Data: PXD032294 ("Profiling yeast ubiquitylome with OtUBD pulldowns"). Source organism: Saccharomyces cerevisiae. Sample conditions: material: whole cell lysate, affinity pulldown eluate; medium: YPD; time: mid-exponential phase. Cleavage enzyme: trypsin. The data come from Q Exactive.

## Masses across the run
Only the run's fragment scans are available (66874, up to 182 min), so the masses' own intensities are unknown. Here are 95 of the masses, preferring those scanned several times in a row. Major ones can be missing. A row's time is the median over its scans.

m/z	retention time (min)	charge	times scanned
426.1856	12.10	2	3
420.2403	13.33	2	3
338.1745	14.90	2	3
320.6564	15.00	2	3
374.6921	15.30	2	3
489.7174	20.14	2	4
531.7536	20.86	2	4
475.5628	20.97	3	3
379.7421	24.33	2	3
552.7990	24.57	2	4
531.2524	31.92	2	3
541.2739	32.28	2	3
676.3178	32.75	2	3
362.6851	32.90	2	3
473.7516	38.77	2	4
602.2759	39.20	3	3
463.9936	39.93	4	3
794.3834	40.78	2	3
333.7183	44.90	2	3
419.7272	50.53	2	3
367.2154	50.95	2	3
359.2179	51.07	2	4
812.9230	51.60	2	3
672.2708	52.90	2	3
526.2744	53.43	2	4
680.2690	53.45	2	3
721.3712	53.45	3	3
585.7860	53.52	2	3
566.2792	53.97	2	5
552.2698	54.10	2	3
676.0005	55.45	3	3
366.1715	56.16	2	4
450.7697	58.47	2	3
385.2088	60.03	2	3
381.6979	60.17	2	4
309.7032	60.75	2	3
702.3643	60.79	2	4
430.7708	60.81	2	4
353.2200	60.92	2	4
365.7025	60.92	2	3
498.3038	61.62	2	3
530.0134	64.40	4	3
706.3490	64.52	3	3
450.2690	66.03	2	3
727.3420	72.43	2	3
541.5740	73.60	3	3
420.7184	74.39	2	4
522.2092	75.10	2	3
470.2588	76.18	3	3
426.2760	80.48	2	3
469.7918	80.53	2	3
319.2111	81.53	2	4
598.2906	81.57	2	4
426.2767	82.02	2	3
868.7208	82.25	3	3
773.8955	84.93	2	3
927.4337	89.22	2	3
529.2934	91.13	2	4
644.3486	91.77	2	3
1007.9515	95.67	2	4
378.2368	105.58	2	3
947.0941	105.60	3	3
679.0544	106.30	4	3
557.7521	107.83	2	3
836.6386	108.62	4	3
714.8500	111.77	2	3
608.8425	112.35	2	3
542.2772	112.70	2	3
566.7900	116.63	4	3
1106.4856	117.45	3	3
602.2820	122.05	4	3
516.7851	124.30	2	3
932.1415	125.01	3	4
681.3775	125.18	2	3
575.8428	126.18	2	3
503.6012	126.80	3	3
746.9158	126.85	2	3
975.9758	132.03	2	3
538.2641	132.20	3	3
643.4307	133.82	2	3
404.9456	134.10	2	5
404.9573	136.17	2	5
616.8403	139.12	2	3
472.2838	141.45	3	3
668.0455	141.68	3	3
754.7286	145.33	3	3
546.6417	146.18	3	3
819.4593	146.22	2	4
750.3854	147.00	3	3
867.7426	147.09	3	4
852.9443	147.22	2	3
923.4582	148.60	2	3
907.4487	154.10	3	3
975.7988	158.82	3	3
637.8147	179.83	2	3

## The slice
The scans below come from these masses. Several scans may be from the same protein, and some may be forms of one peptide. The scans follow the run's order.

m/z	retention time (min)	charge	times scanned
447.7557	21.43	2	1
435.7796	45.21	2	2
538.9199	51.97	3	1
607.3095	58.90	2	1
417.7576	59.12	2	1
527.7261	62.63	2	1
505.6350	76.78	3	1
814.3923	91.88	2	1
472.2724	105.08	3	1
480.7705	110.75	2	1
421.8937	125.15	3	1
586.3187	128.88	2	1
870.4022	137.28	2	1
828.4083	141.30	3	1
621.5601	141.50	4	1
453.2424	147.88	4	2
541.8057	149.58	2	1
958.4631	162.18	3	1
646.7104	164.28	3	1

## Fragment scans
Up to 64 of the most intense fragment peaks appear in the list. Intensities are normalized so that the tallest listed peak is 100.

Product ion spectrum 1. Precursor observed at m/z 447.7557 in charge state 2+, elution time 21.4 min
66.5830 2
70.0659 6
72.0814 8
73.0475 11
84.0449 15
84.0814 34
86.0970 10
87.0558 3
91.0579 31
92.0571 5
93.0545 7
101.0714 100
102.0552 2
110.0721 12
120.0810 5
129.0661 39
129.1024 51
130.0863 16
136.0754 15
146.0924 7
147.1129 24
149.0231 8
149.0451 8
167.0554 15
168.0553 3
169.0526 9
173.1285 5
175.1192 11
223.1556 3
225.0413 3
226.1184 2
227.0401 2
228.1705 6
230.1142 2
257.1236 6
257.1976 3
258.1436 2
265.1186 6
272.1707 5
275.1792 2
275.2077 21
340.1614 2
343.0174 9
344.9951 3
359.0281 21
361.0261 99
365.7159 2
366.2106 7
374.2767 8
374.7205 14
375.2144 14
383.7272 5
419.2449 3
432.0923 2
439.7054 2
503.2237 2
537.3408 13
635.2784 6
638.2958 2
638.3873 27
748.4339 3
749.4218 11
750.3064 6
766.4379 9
Explained peaks: 147.1129 -> y1; 275.2077 -> y2; 374.2767 -> y3; 537.3408 -> y4; 638.3873 -> y5; 383.7272 -> y6^2; 419.2449 -> y7^2; 129.0661 -> b2; 257.1236 -> b3; 129.1024 -> y1-H2O; 130.0863 -> y1-NH3; 257.1976 -> y2-H2O; 748.4339 -> y6-H2O; 749.4218 -> y6-NH3; 374.7205 -> y6-H2O^2; 375.2144 -> y6-NH3^2; 340.1614 -> b4-H2O; 503.2237 -> b5-H2O; 101.0714 -> a2; 228.1705 -> int. VK; 230.1142 -> int. QT; 265.1186 -> int. TY; 72.0814 -> Imm-V; 84.0449 -> Imm-Q-NH3; 84.0814 -> Imm-K-NH3; 136.0754 -> Imm-Y
Proposed peptide: GAQTYVKK, probability 99%
Protein: Translationally-controlled tumor protein homolog (TMA19, P35691)

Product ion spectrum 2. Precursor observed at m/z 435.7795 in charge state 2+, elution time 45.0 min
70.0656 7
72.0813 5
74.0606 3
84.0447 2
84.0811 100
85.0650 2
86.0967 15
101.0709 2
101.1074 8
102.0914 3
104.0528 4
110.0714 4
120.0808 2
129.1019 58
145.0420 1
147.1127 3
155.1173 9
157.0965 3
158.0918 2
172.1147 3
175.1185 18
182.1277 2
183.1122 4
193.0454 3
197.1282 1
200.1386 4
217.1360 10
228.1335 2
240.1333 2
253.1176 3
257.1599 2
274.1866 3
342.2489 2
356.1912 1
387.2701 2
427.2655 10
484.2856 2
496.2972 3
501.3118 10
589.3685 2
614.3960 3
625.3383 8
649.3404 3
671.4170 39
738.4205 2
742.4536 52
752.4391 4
Explained peaks: 175.1185 -> y1; 274.1866 -> y2; 387.2701 -> y3; 501.3118 -> y4; 614.3960 -> y5; 671.4170 -> y6; 742.4536 -> y7; 200.1386 -> b2; 257.1599 -> b3; 484.2856 -> b5; 158.0918 -> y1-NH3; 182.1277 -> b2-H2O; 183.1122 -> b2-NH3; 240.1333 -> b3-NH3; 101.1074 -> a1; 427.2655 -> prec-NH3^2; 228.1335 -> int. LN; 356.1912 -> int. AGLN; 72.0813 -> Imm-V; 84.0811 -> Imm-K-NH3; 86.0967 -> Imm-L/I
Proposed peptide: KAGLNIVR, probability 99%
Protein: Pyruvate kinase 1 (CDC19, P00549)

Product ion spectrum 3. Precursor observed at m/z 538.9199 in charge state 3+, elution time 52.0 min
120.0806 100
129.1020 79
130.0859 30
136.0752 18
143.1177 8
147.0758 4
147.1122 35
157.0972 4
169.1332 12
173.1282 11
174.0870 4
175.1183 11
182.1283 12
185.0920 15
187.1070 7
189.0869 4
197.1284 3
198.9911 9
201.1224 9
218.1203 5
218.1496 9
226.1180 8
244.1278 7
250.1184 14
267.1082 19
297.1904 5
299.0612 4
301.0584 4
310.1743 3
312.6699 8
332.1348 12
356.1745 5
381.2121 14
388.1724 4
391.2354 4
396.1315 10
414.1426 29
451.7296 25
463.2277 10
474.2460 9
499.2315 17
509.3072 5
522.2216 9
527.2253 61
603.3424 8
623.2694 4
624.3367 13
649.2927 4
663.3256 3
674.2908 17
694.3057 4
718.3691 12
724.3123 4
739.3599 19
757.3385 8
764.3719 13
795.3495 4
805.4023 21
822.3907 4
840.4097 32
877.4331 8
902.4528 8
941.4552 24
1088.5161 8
Explained peaks: 147.1122 -> y1; 218.1496 -> y2; 381.2121 -> y3; 509.3072 -> y4; 624.3367 -> y5; 312.6699 -> y5^2; 739.3599 -> y6; 840.4097 -> y7; 941.4552 -> y8; 1088.5161 -> y9; 267.1082 -> b2; 414.1426 -> b3; 527.2253 -> b4; 674.2908 -> b5; 388.1724 -> b6^2; 129.1020 -> y1-H2O; 130.0859 -> y1-NH3; 201.1224 -> y2-NH3; 822.3907 -> y7-H2O; 396.1315 -> b3-H2O; 463.2277 -> b4-CH4SO; 757.3385 -> b6-H2O; 499.2315 -> a4; 244.1278 -> int. DK; 522.2216 -> int. DDKY; 120.0806 -> Imm-F; 136.0752 -> Imm-Y
Proposed peptide: HEM[+15.9949]IFTTDDKYAK, probability 99%
Protein: Pyruvate kinase 1 (CDC19, P00549)

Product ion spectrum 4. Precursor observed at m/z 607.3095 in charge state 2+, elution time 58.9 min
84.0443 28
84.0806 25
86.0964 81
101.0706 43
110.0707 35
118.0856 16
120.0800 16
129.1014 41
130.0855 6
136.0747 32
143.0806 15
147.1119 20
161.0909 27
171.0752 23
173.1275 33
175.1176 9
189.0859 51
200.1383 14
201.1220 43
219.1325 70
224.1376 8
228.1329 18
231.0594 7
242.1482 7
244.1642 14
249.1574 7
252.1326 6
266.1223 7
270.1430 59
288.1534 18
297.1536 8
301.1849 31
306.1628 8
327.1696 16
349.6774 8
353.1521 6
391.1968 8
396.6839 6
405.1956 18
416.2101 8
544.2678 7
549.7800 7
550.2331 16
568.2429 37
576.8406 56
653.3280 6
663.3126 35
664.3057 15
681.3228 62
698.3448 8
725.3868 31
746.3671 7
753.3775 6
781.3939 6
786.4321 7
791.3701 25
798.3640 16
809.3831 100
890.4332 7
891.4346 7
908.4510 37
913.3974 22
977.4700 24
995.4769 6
Explained peaks: 118.0856 -> y1; 219.1325 -> y2; 306.1628 -> y3; 266.1223 -> b3; 353.1521 -> b4; 568.2429 -> b6; 681.3228 -> b7; 809.3831 -> b8; 405.1956 -> b8^2; 908.4510 -> b9; 995.4769 -> b10; 201.1220 -> y2-H2O; 288.1534 -> y3-H2O; 550.2331 -> b6-H2O; 663.3126 -> b7-H2O; 664.3057 -> b7-NH3; 791.3701 -> b8-H2O; 396.6839 -> b8-NH3^2; 890.4332 -> b9-H2O; 977.4700 -> b10-H2O; 101.0706 -> a2; 653.3280 -> a7; 781.3939 -> a8; 161.0909 -> int. ST-CO; 171.0752 -> int. ST-H2O; 189.0859 -> int. ST; 200.1383 -> int. QV-CO; 228.1329 -> int. QV; 242.1482 -> int. LQ; 416.2101 -> int. SNTL; 84.0443 -> Imm-Q-NH3; 86.0964 -> Imm-L/I; 110.0707 -> Imm-H; 891.4346 -> b9-H2O 13C
Proposed peptide: AGHSNTLQVSTV, probability 99%
Protein: Pyruvate kinase 1 (CDC19, P00549)

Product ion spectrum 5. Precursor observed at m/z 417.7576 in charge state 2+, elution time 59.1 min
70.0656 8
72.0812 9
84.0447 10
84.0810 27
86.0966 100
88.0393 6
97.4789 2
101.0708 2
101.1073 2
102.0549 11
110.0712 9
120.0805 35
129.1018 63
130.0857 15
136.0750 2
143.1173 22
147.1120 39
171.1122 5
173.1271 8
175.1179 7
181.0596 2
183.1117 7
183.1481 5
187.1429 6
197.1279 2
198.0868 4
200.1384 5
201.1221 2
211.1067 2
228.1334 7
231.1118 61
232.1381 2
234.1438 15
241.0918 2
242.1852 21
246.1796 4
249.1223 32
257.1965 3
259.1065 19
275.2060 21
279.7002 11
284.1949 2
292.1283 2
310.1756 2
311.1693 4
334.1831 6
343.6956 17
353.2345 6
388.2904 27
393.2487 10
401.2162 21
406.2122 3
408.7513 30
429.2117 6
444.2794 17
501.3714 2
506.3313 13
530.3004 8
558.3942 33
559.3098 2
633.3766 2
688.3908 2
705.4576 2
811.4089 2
Explained peaks: 147.1120 -> y1; 275.2060 -> y2; 388.2904 -> y3; 501.3714 -> y4; 558.3942 -> y5; 279.7002 -> y5^2; 705.4576 -> y6; 353.2345 -> y6^2; 129.1018 -> y1-H2O; 130.0857 -> y1-NH3; 257.1965 -> y2-H2O; 259.1065 -> b2-H2O; 429.2117 -> b4-H2O; 102.0549 -> a1; 249.1223 -> a2; 408.7513 -> prec-H2O^2; 143.1173 -> int. GI-CO; 171.1122 -> int. GI; 242.1852 -> int. LK; 284.1949 -> int. GIL; 84.0447 -> Imm-E-H2O; 84.0810 -> Imm-K-NH3; 86.0966 -> Imm-L/I; 101.1073 -> Imm-K; 120.0805 -> Imm-F
Proposed peptide: EFGILKK, probability 99%
Protein: Pyruvate kinase 1 (CDC19, P00549)

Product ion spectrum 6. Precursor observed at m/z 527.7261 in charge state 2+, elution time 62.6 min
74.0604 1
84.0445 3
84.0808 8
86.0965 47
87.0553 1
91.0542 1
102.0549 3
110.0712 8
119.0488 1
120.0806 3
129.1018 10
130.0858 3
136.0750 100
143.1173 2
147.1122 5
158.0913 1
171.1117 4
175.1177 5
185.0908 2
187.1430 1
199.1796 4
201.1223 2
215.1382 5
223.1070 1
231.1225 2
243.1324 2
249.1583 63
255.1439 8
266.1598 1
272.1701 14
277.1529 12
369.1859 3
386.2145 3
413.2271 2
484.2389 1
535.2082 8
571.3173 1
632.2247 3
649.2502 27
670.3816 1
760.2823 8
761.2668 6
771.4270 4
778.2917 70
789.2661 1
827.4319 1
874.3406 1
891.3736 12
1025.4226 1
Explained peaks: 175.1177 -> y1; 272.1701 -> y2; 386.2145 -> y3; 535.2082 -> y4; 649.2502 -> y5; 778.2917 -> y6; 891.3736 -> y7; 277.1529 -> b2; 158.0913 -> y1-NH3; 255.1439 -> y2-NH3; 369.1859 -> y3-NH3; 632.2247 -> y5-NH3; 760.2823 -> y6-H2O; 761.2668 -> y6-NH3; 874.3406 -> y7-NH3; 249.1583 -> a2; 215.1382 -> int. LE-CO; 243.1324 -> int. LE; 84.0445 -> Imm-E-H2O; 86.0965 -> Imm-L/I; 87.0553 -> Imm-N; 102.0549 -> Imm-E; 136.0750 -> Imm-Y
Proposed peptide: YLENC[+45.9877]NPR, probability 99%
Protein: Dolichol-phosphate mannosyltransferase (DPM1, P14020)

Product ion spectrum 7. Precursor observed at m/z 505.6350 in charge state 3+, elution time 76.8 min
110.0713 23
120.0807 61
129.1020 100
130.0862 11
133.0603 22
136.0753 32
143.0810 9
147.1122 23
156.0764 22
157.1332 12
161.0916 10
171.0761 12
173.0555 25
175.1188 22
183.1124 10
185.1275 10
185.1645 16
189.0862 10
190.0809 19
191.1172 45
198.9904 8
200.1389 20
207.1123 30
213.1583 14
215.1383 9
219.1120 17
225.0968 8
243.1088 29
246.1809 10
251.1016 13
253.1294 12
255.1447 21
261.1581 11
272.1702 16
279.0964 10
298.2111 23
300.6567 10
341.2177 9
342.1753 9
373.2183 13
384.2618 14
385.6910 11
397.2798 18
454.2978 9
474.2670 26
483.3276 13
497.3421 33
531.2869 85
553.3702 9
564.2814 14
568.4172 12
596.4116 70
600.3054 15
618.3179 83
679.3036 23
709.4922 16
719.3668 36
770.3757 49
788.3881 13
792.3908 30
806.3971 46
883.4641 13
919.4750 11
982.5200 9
Explained peaks: 175.1188 -> y1; 272.1702 -> y2; 373.2183 -> y3; 474.2670 -> y4; 531.2869 -> y5; 618.3179 -> y6; 719.3668 -> y7; 806.3971 -> y8; 919.4750 -> y9; 200.1389 -> b2; 384.2618 -> b4; 497.3421 -> b5; 596.4116 -> b6; 709.4922 -> b7; 255.1447 -> y2-NH3; 600.3054 -> y6-H2O; 300.6567 -> y6-H2O^2; 788.3881 -> y8-H2O; 183.1124 -> b2-NH3; 568.4172 -> a6; 298.2111 -> int. AII; 397.2798 -> int. AIIV
Proposed peptide: AKAIIVLSTSGTTPR, probability 99%
Protein: Pyruvate kinase 1 (CDC19, P00549)

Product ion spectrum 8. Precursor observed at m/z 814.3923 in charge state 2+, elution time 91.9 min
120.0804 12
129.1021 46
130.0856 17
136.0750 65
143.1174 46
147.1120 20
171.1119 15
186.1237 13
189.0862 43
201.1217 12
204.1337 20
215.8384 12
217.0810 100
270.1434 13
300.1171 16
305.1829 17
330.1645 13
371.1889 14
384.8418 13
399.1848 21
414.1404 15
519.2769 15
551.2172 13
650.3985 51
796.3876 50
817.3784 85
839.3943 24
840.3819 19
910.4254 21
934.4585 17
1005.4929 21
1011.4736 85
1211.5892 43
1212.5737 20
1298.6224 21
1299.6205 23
Explained peaks: 147.1120 -> y1; 839.3943 -> y7; 910.4254 -> y8; 1011.4736 -> y9; 1211.5892 -> y11; 1298.6224 -> y12; 217.0810 -> b2; 330.1645 -> b3; 129.1021 -> y1-H2O; 130.0856 -> y1-NH3; 399.1848 -> b4-H2O; 189.0862 -> a2; 201.1217 -> int. LS; 120.0804 -> Imm-F; 1299.6205 -> y12 13C
Proposed peptide: SELSSLTANQDFSTK, probability 99%
Protein: Late endosome and vacuole interface protein 11 (ENV11, P53246)

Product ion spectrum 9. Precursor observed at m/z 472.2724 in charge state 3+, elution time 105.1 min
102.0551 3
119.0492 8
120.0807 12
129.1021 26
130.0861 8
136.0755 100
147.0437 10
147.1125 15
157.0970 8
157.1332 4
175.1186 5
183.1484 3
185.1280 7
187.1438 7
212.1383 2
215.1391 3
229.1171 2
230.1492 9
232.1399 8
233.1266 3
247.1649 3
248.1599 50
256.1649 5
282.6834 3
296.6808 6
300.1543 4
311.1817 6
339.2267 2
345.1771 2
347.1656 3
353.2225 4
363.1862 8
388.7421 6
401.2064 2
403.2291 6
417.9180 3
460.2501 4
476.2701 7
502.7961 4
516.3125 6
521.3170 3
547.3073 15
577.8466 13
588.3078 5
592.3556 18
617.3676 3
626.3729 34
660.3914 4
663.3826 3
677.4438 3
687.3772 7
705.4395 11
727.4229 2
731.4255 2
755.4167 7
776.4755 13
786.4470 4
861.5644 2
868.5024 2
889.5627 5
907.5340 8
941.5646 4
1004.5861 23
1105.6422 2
Explained peaks: 147.1125 -> y1; 248.1599 -> y2; 363.1862 -> y3; 476.2701 -> y4; 547.3073 -> y5; 660.3914 -> y6; 731.4255 -> y7; 941.5646 -> y9; 577.8466 -> y11^2; 626.3729 -> y12^2; 417.9180 -> y12^3; 755.4167 -> b7; 868.5024 -> b8; 129.1021 -> y1-H2O; 130.0861 -> y1-NH3; 230.1492 -> y2-H2O; 345.1771 -> y3-H2O; 617.3676 -> y12-H2O^2; 233.1266 -> a2; 727.4229 -> a7; 157.1332 -> int. LA-CO; 185.1280 -> int. LA; 229.1171 -> int. LD; 256.1649 -> int. AIA; 300.1543 -> int. ALD; 311.1817 -> int. PGR; 521.3170 -> int. PGRPL; 592.3556 -> int. PGRPLA; 136.0755 -> Imm-Y
Proposed peptide: YPGRPLAIALDTK, probability 99%
Protein: Pyruvate kinase 1 (CDC19, P00549)

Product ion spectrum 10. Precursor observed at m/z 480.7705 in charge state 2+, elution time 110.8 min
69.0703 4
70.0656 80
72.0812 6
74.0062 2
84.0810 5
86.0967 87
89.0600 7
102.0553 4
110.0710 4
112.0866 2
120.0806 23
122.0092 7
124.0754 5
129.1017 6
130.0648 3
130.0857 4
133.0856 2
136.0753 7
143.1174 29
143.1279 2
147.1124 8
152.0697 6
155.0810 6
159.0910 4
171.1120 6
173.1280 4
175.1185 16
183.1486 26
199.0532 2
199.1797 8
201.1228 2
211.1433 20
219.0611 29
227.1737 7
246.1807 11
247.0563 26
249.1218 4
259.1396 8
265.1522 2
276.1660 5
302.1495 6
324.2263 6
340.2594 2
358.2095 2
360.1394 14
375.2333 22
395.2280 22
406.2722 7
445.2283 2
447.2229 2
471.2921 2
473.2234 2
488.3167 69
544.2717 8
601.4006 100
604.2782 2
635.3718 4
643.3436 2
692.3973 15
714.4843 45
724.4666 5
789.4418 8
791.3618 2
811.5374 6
Explained peaks: 175.1185 -> y1; 276.1660 -> y2; 375.2333 -> y3; 488.3167 -> y4; 601.4006 -> y5; 714.4843 -> y6; 811.5374 -> y7; 406.2722 -> y7^2; 247.0563 -> b2; 360.1394 -> b3; 473.2234 -> b4; 259.1396 -> y2-NH3; 358.2095 -> y3-NH3; 471.2921 -> y4-NH3; 122.0092 -> a1; 219.0611 -> a2; 445.2283 -> a4; 173.1280 -> int. VT-CO; 183.1486 -> int. PI-CO; 199.1797 -> int. II-CO; 201.1228 -> int. VT; 211.1433 -> int. PI; 227.1737 -> int. II; 324.2263 -> int. PII; 340.2594 -> int. IIL; 70.0656 -> Imm-P; 72.0812 -> Imm-V; 86.0967 -> Imm-L/I; 112.0866 -> Imm-R-NH3
Proposed peptide: C[+45.9877]PIILVTR, probability 99%
Protein: Pyruvate kinase 1 (CDC19, P00549) (or a close relative)

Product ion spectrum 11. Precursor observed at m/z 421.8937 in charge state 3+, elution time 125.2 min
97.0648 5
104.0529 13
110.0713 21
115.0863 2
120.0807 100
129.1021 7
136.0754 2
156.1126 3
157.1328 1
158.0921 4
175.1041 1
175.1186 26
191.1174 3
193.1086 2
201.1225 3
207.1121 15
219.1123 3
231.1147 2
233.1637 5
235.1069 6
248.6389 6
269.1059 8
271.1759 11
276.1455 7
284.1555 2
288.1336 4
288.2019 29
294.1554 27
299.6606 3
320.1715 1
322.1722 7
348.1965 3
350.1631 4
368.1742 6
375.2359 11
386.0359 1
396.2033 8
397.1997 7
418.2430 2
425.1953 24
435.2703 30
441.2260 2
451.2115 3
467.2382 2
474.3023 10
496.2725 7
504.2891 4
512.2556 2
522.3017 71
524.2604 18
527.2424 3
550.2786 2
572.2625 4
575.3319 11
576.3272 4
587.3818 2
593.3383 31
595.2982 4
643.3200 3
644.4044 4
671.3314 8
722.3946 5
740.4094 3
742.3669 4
Explained peaks: 175.1186 -> y1; 288.2019 -> y2; 435.2703 -> y3; 522.3017 -> y4; 593.3383 -> y5; 740.4094 -> y6; 294.1554 -> b3; 425.1953 -> b4; 524.2604 -> b5; 671.3314 -> b6; 742.3669 -> b7; 158.0921 -> y1-NH3; 271.1759 -> y2-NH3; 418.2430 -> y3-NH3; 504.2891 -> y4-H2O; 575.3319 -> y5-H2O; 722.3946 -> y6-H2O; 276.1455 -> b3-H2O; 129.1021 -> a2; 397.1997 -> a4; 496.2725 -> a5; 191.1174 -> int. FA-CO; 207.1121 -> int. SF-CO; 219.1123 -> int. FA; 231.1147 -> int. MV; 235.1069 -> int. SF; 269.1059 -> int. HM; 368.1742 -> int. VHM; 104.0529 -> Imm-M; 110.0713 -> Imm-H; 120.0807 -> Imm-F
Proposed peptide: GVHMVFASFIR, probability 99%
Protein: Pyruvate kinase 1 (CDC19, P00549)

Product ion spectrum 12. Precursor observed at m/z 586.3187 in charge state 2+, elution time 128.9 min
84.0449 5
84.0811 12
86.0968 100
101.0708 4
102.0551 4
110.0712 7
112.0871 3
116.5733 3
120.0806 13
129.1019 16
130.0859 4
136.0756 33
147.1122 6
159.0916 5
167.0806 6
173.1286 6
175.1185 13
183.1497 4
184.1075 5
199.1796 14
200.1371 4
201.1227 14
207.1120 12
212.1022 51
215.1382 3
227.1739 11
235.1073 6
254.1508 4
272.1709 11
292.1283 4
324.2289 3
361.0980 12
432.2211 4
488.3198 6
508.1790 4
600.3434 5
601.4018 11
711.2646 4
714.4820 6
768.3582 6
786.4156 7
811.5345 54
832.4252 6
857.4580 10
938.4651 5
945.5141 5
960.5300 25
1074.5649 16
Against scan 10, this peptide measures about 211.10 Da heavier. Recurring here: scan 10's y1, y4, y5, y6 and y7.
Explained peaks: 175.1185 -> y1; 488.3198 -> y4; 601.4018 -> y5; 714.4820 -> y6; 811.5345 -> y7; 960.5300 -> y8; 1074.5649 -> y9; 212.1022 -> b2; 361.0980 -> b3; 184.1075 -> a2; 173.1286 -> int. VT-CO; 199.1796 -> int. II-CO; 201.1227 -> int. VT; 227.1739 -> int. II; 324.2289 -> int. PII; 86.0968 -> Imm-L/I; 112.0871 -> Imm-R-NH3
Proposed peptide: PNC[+45.9877]PIILVTR, probability 99%
Protein: Pyruvate kinase 1 (CDC19, P00549)

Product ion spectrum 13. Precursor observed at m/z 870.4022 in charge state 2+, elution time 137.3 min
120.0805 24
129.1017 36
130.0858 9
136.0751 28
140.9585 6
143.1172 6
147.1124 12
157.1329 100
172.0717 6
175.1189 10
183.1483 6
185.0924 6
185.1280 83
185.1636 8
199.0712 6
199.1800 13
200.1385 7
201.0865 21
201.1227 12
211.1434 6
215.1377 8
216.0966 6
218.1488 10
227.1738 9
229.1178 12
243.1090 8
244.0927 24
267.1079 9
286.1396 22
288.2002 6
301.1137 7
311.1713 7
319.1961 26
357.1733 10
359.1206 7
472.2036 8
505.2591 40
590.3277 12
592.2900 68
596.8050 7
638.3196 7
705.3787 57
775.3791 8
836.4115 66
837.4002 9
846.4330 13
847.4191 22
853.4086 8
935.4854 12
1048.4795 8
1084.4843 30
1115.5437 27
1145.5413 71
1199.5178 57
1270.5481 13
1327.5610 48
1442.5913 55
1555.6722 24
Explained peaks: 147.1124 -> y1; 218.1488 -> y2; 319.1961 -> y3; 505.2591 -> y5; 592.2900 -> y6; 705.3787 -> y7; 836.4115 -> y8; 935.4854 -> y9; 1084.4843 -> y10; 1199.5178 -> y11; 1270.5481 -> y12; 1327.5610 -> y13; 1442.5913 -> y14; 1555.6722 -> y15; 185.1280 -> b2; 129.1017 -> y1-H2O; 130.0858 -> y1-NH3; 200.1385 -> y2-H2O; 201.1227 -> y2-NH3; 638.3196 -> b7-H2O; 157.1329 -> a2; 199.1800 -> int. IL-CO; 227.1738 -> int. IL; 229.1178 -> int. LD; 244.0927 -> int. DGA; 286.1396 -> int. LDG; 357.1733 -> int. LDGA; 359.1206 -> int. DGAD
Proposed peptide: AILDGADC[+45.9877]VMLSGETAK, probability 99%
Protein: Pyruvate kinase 1 (CDC19, P00549)

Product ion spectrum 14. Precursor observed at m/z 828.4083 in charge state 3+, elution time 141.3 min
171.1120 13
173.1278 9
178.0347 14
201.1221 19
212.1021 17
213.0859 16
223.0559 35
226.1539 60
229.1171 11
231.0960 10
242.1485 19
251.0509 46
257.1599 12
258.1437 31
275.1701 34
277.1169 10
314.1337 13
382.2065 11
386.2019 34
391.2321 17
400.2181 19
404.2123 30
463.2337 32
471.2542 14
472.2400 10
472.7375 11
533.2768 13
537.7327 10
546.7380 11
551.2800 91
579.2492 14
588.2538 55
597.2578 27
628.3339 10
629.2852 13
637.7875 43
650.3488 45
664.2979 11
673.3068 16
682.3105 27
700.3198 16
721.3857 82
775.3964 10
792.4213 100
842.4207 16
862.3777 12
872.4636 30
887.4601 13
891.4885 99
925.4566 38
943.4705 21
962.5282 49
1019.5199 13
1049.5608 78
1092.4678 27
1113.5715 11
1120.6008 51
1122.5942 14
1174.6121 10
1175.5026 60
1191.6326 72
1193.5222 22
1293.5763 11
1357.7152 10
Explained peaks: 275.1701 -> y2; 404.2123 -> y3; 551.2800 -> y4; 650.3488 -> y5; 721.3857 -> y6; 792.4213 -> y7; 891.4885 -> y8; 962.5282 -> y9; 1049.5608 -> y10; 1120.6008 -> y11; 1191.6326 -> y12; 251.0509 -> b2; 862.3777 -> b8; 1092.4678 -> b10; 546.7380 -> b10^2; 1193.5222 -> b11; 597.2578 -> b11^2; 682.3105 -> b13^2; 257.1599 -> y2-H2O; 258.1437 -> y2-NH3; 386.2019 -> y3-H2O; 775.3964 -> y7-NH3; 1174.6121 -> y12-NH3; 537.7327 -> b10-H2O^2; 1175.5026 -> b11-H2O; 588.2538 -> b11-H2O^2; 637.7875 -> b12-H2O^2; 673.3068 -> b13-H2O^2; 223.0559 -> a2; 171.1120 -> int. VA; 173.1278 -> int. TV-CO; 201.1221 -> int. TV; 213.0859 -> int. TE-H2O; 226.1539 -> int. PK; 231.0960 -> int. TE; 242.1485 -> int. VAA; 277.1169 -> int. FE
Proposed peptide: C[+45.9877]TPKPTSTTETVAASAVAAVFEQK, probability 99%
Protein: Pyruvate kinase 1 (CDC19, P00549)

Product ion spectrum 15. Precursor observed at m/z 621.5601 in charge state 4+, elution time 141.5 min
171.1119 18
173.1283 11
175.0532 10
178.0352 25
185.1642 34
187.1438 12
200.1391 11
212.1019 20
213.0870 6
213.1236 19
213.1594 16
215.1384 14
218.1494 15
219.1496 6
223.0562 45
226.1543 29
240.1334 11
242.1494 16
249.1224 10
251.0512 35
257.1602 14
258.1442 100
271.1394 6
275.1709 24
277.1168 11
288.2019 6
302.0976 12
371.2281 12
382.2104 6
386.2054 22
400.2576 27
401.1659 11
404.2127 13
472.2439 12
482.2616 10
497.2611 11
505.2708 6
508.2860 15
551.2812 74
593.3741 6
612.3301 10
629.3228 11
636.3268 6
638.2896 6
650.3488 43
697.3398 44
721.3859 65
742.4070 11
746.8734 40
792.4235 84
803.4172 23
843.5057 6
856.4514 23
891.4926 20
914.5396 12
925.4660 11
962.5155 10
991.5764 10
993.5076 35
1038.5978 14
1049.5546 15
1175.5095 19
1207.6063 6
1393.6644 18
The same neutral mass as scan 14, in a different charge state and at about the same time. The peaks in common include that scan's y2, y3, y4, y5, y6, y7, y8 and y10.
Explained peaks: 275.1709 -> y2; 404.2127 -> y3; 551.2812 -> y4; 650.3488 -> y5; 721.3859 -> y6; 792.4235 -> y7; 891.4926 -> y8; 1049.5546 -> y10; 251.0512 -> b2; 257.1602 -> y2-H2O; 258.1442 -> y2-NH3; 386.2054 -> y3-H2O; 1175.5095 -> b11-H2O; 223.0562 -> a2; 171.1119 -> int. VA; 226.1543 -> int. PK; 242.1494 -> int. VAA; 249.1224 -> int. FE-CO; 277.1168 -> int. FE; 612.3301 -> int. PKPTST
Proposed peptide: C[+45.9877]TPKPTSTTETVAASAVAAVFEQK, probability 90%
Protein: Pyruvate kinase 1 (CDC19, P00549)

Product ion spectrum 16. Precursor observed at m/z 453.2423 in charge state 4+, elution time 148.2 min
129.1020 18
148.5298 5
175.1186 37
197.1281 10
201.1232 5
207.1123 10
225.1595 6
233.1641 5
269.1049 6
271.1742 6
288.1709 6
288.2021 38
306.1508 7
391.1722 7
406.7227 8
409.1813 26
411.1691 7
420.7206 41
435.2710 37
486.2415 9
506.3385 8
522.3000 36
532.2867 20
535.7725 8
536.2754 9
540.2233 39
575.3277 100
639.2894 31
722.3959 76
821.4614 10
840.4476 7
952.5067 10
Against scan 11, this peptide measures about 546.28 Da heavier. Recurring here: that scan's y1, y2, y3 and y4.
Explained peaks: 175.1186 -> y1; 288.2021 -> y2; 435.2710 -> y3; 522.3000 -> y4; 420.7206 -> b8^2; 486.2415 -> b9^2; 535.7725 -> b10^2; 271.1742 -> y2-NH3; 575.3277 -> y5-H2O; 288.1709 -> y5-H2O^2; 722.3959 -> y6-H2O; 821.4614 -> y7-H2O; 952.5067 -> y8-H2O; 269.1049 -> int. HM; 409.1813 -> int. N[+0.9840]GVH; 536.2754 -> b10^2 13C
Proposed peptide: FGVKN[+0.9840]GVHMVFASFIR, probability 80%
Protein: Pyruvate kinase 1 (CDC19, P00549), if the peptide is right

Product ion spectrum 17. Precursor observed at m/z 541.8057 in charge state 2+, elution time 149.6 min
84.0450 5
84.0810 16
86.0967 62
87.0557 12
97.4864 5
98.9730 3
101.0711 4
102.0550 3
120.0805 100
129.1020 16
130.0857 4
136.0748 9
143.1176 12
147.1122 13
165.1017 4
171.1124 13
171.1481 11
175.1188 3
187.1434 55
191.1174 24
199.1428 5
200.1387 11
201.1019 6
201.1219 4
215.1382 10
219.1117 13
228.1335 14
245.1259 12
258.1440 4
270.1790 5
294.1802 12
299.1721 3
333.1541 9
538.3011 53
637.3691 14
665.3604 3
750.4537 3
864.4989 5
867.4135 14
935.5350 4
Explained peaks: 147.1122 -> y1; 294.1802 -> y2; 538.3011 -> y4; 637.3691 -> y5; 750.4537 -> y6; 864.4989 -> y7; 935.5350 -> y8; 219.1117 -> b2; 333.1541 -> b3; 129.1020 -> y1-H2O; 130.0857 -> y1-NH3; 201.1019 -> b2-H2O; 191.1174 -> a2; 200.1387 -> int. NL-CO; 228.1335 -> int. NL; 245.1259 -> int. PF; 299.1721 -> int. ANL; 84.0810 -> Imm-K-NH3; 86.0967 -> Imm-L/I; 87.0557 -> Imm-N; 120.0805 -> Imm-F
Proposed peptide: FANLVPFFK, probability 99%
Protein: Late endosome and vacuole interface protein 11 (ENV11, P53246)

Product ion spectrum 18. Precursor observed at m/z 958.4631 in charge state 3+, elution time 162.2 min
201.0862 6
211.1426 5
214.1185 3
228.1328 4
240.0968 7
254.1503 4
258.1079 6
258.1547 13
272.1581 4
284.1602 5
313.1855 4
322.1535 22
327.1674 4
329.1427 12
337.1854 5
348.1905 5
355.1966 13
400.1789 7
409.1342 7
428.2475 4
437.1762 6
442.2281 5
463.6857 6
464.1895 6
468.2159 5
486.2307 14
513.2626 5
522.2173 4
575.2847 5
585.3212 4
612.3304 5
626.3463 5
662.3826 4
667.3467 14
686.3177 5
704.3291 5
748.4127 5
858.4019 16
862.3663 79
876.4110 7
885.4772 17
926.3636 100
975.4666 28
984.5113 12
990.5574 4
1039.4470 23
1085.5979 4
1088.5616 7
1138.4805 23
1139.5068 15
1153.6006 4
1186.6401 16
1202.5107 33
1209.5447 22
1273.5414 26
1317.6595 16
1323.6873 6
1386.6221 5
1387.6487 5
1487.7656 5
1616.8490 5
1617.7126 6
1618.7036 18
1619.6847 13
Explained peaks: 322.1535 -> y2; 437.1762 -> y3; 926.3636 -> y7; 463.6857 -> y7^2; 1039.4470 -> y8; 1202.5107 -> y9; 1273.5414 -> y10; 1386.6221 -> y11; 272.1581 -> b3; 575.2847 -> b6; 704.3291 -> b7; 876.4110 -> b9; 975.4666 -> b10; 1088.5616 -> b11; 258.1547 -> y2-CH4SO; 862.3663 -> y7-CH4SO; 1209.5447 -> y10-CH4SO; 254.1503 -> b3-H2O; 355.1966 -> b4-H2O; 486.2307 -> b5-H2O; 686.3177 -> b7-H2O; 858.4019 -> b9-H2O; 201.0862 -> int. AE; 211.1426 -> int. LP; 240.0968 -> int. EQ-H2O; 258.1079 -> int. EQ; 313.1855 -> int. QAI; 329.1427 -> int. AEQ; 348.1905 -> int. IAY; 400.1789 -> int. AEQA; 442.2281 -> int. IAEQ; 464.1895 -> y7^2 13C
Proposed peptide: AVTTMAETAVIAEQAIAYLPNYDDM[+15.9949]R, probability 99%
Protein: Pyruvate kinase 1 (CDC19, P00549)

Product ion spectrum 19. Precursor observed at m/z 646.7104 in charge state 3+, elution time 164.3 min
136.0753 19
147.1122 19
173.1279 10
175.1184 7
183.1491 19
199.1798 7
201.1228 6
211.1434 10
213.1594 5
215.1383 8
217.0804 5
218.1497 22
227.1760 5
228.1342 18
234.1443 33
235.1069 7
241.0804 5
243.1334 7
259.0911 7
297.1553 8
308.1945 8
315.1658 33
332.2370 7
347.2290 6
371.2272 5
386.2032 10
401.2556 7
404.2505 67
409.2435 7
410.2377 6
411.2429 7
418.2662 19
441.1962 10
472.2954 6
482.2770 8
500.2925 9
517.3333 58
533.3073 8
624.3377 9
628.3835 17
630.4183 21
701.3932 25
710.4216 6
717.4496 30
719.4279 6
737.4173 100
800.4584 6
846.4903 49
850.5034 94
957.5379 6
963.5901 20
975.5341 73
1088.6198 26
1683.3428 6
Explained peaks: 147.1122 -> y1; 234.1443 -> y2; 347.2290 -> y3; 404.2505 -> y4; 517.3333 -> y5; 630.4183 -> y6; 717.4496 -> y7; 846.4903 -> y8; 975.5341 -> y9; 1088.6198 -> y10; 211.1434 -> b2; 308.1945 -> b3; 737.4173 -> b7; 850.5034 -> b8; 963.5901 -> b9; 183.1491 -> a2; 173.1279 -> int. SI-CO; 199.1798 -> int. II-CO; 201.1228 -> int. SI; 215.1383 -> int. LT; 217.0804 -> int. ES; 227.1760 -> int. II; 228.1342 -> int. NI; 241.0804 -> int. EE-H2O; 243.1334 -> int. IE; 259.0911 -> int. EE; 371.2272 -> int. SIIG; 409.2435 -> int. PPLT; 624.3377 -> int. PPLTTN
Proposed peptide: IPPLTTNIIEESIIGLSK, probability 99%
Protein: Late endosome and vacuole interface protein 11 (ENV11, P53246)

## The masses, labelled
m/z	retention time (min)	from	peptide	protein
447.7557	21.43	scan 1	GAQTYVKK	TMA19
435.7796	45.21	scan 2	KAGLNIVR	CDC19
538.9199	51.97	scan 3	HEM[+15.9949]IFTTDDKYAK	CDC19
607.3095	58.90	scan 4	AGHSNTLQVSTV	CDC19
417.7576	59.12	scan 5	EFGILKK	CDC19
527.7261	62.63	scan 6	YLENC[+45.9877]NPR	DPM1
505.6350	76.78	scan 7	AKAIIVLSTSGTTPR	CDC19
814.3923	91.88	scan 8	SELSSLTANQDFSTK	ENV11
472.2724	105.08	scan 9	YPGRPLAIALDTK	CDC19
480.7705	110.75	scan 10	C[+45.9877]PIILVTR	CDC19 (or a close relative)
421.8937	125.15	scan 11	GVHMVFASFIR	CDC19
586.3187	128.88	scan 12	PNC[+45.9877]PIILVTR	CDC19
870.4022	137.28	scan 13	AILDGADC[+45.9877]VMLSGETAK	CDC19
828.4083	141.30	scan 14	C[+45.9877]TPKPTSTTETVAASAVAAVFEQK	CDC19
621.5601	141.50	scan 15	C[+45.9877]TPKPTSTTETVAASAVAAVFEQK	CDC19
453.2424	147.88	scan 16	FGVKN[+0.9840]GVHMVFASFIR (uncertain)	CDC19, if the peptide is right
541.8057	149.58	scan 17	FANLVPFFK	ENV11
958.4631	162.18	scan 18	AVTTMAETAVIAEQAIAYLPNYDDM[+15.9949]R	CDC19
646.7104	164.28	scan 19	IPPLTTNIIEESIIGLSK	ENV11

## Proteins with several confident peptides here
- Scans 2, 3, 4, 5, 7, 9, 10, 11, 12, 13, 14, 15 and 18: 12 peptides of Pyruvate kinase 1 (CDC19, P00549). These scans cover residues 42-49, 74-86, 107-119, 206-216, 321-337, 344-369, 371-409, 416-425, 469-475 and 489-500 of its 500 residues. 1 of the peptides could also come from a close relative. Scan 16 may belong here too.
- Scans 8, 17 and 19: 3 peptides of Late endosome and vacuole interface protein 11 (ENV11, P53246). These scans cover residues 226-243, 508-516 and 815-829 of its 860 residues.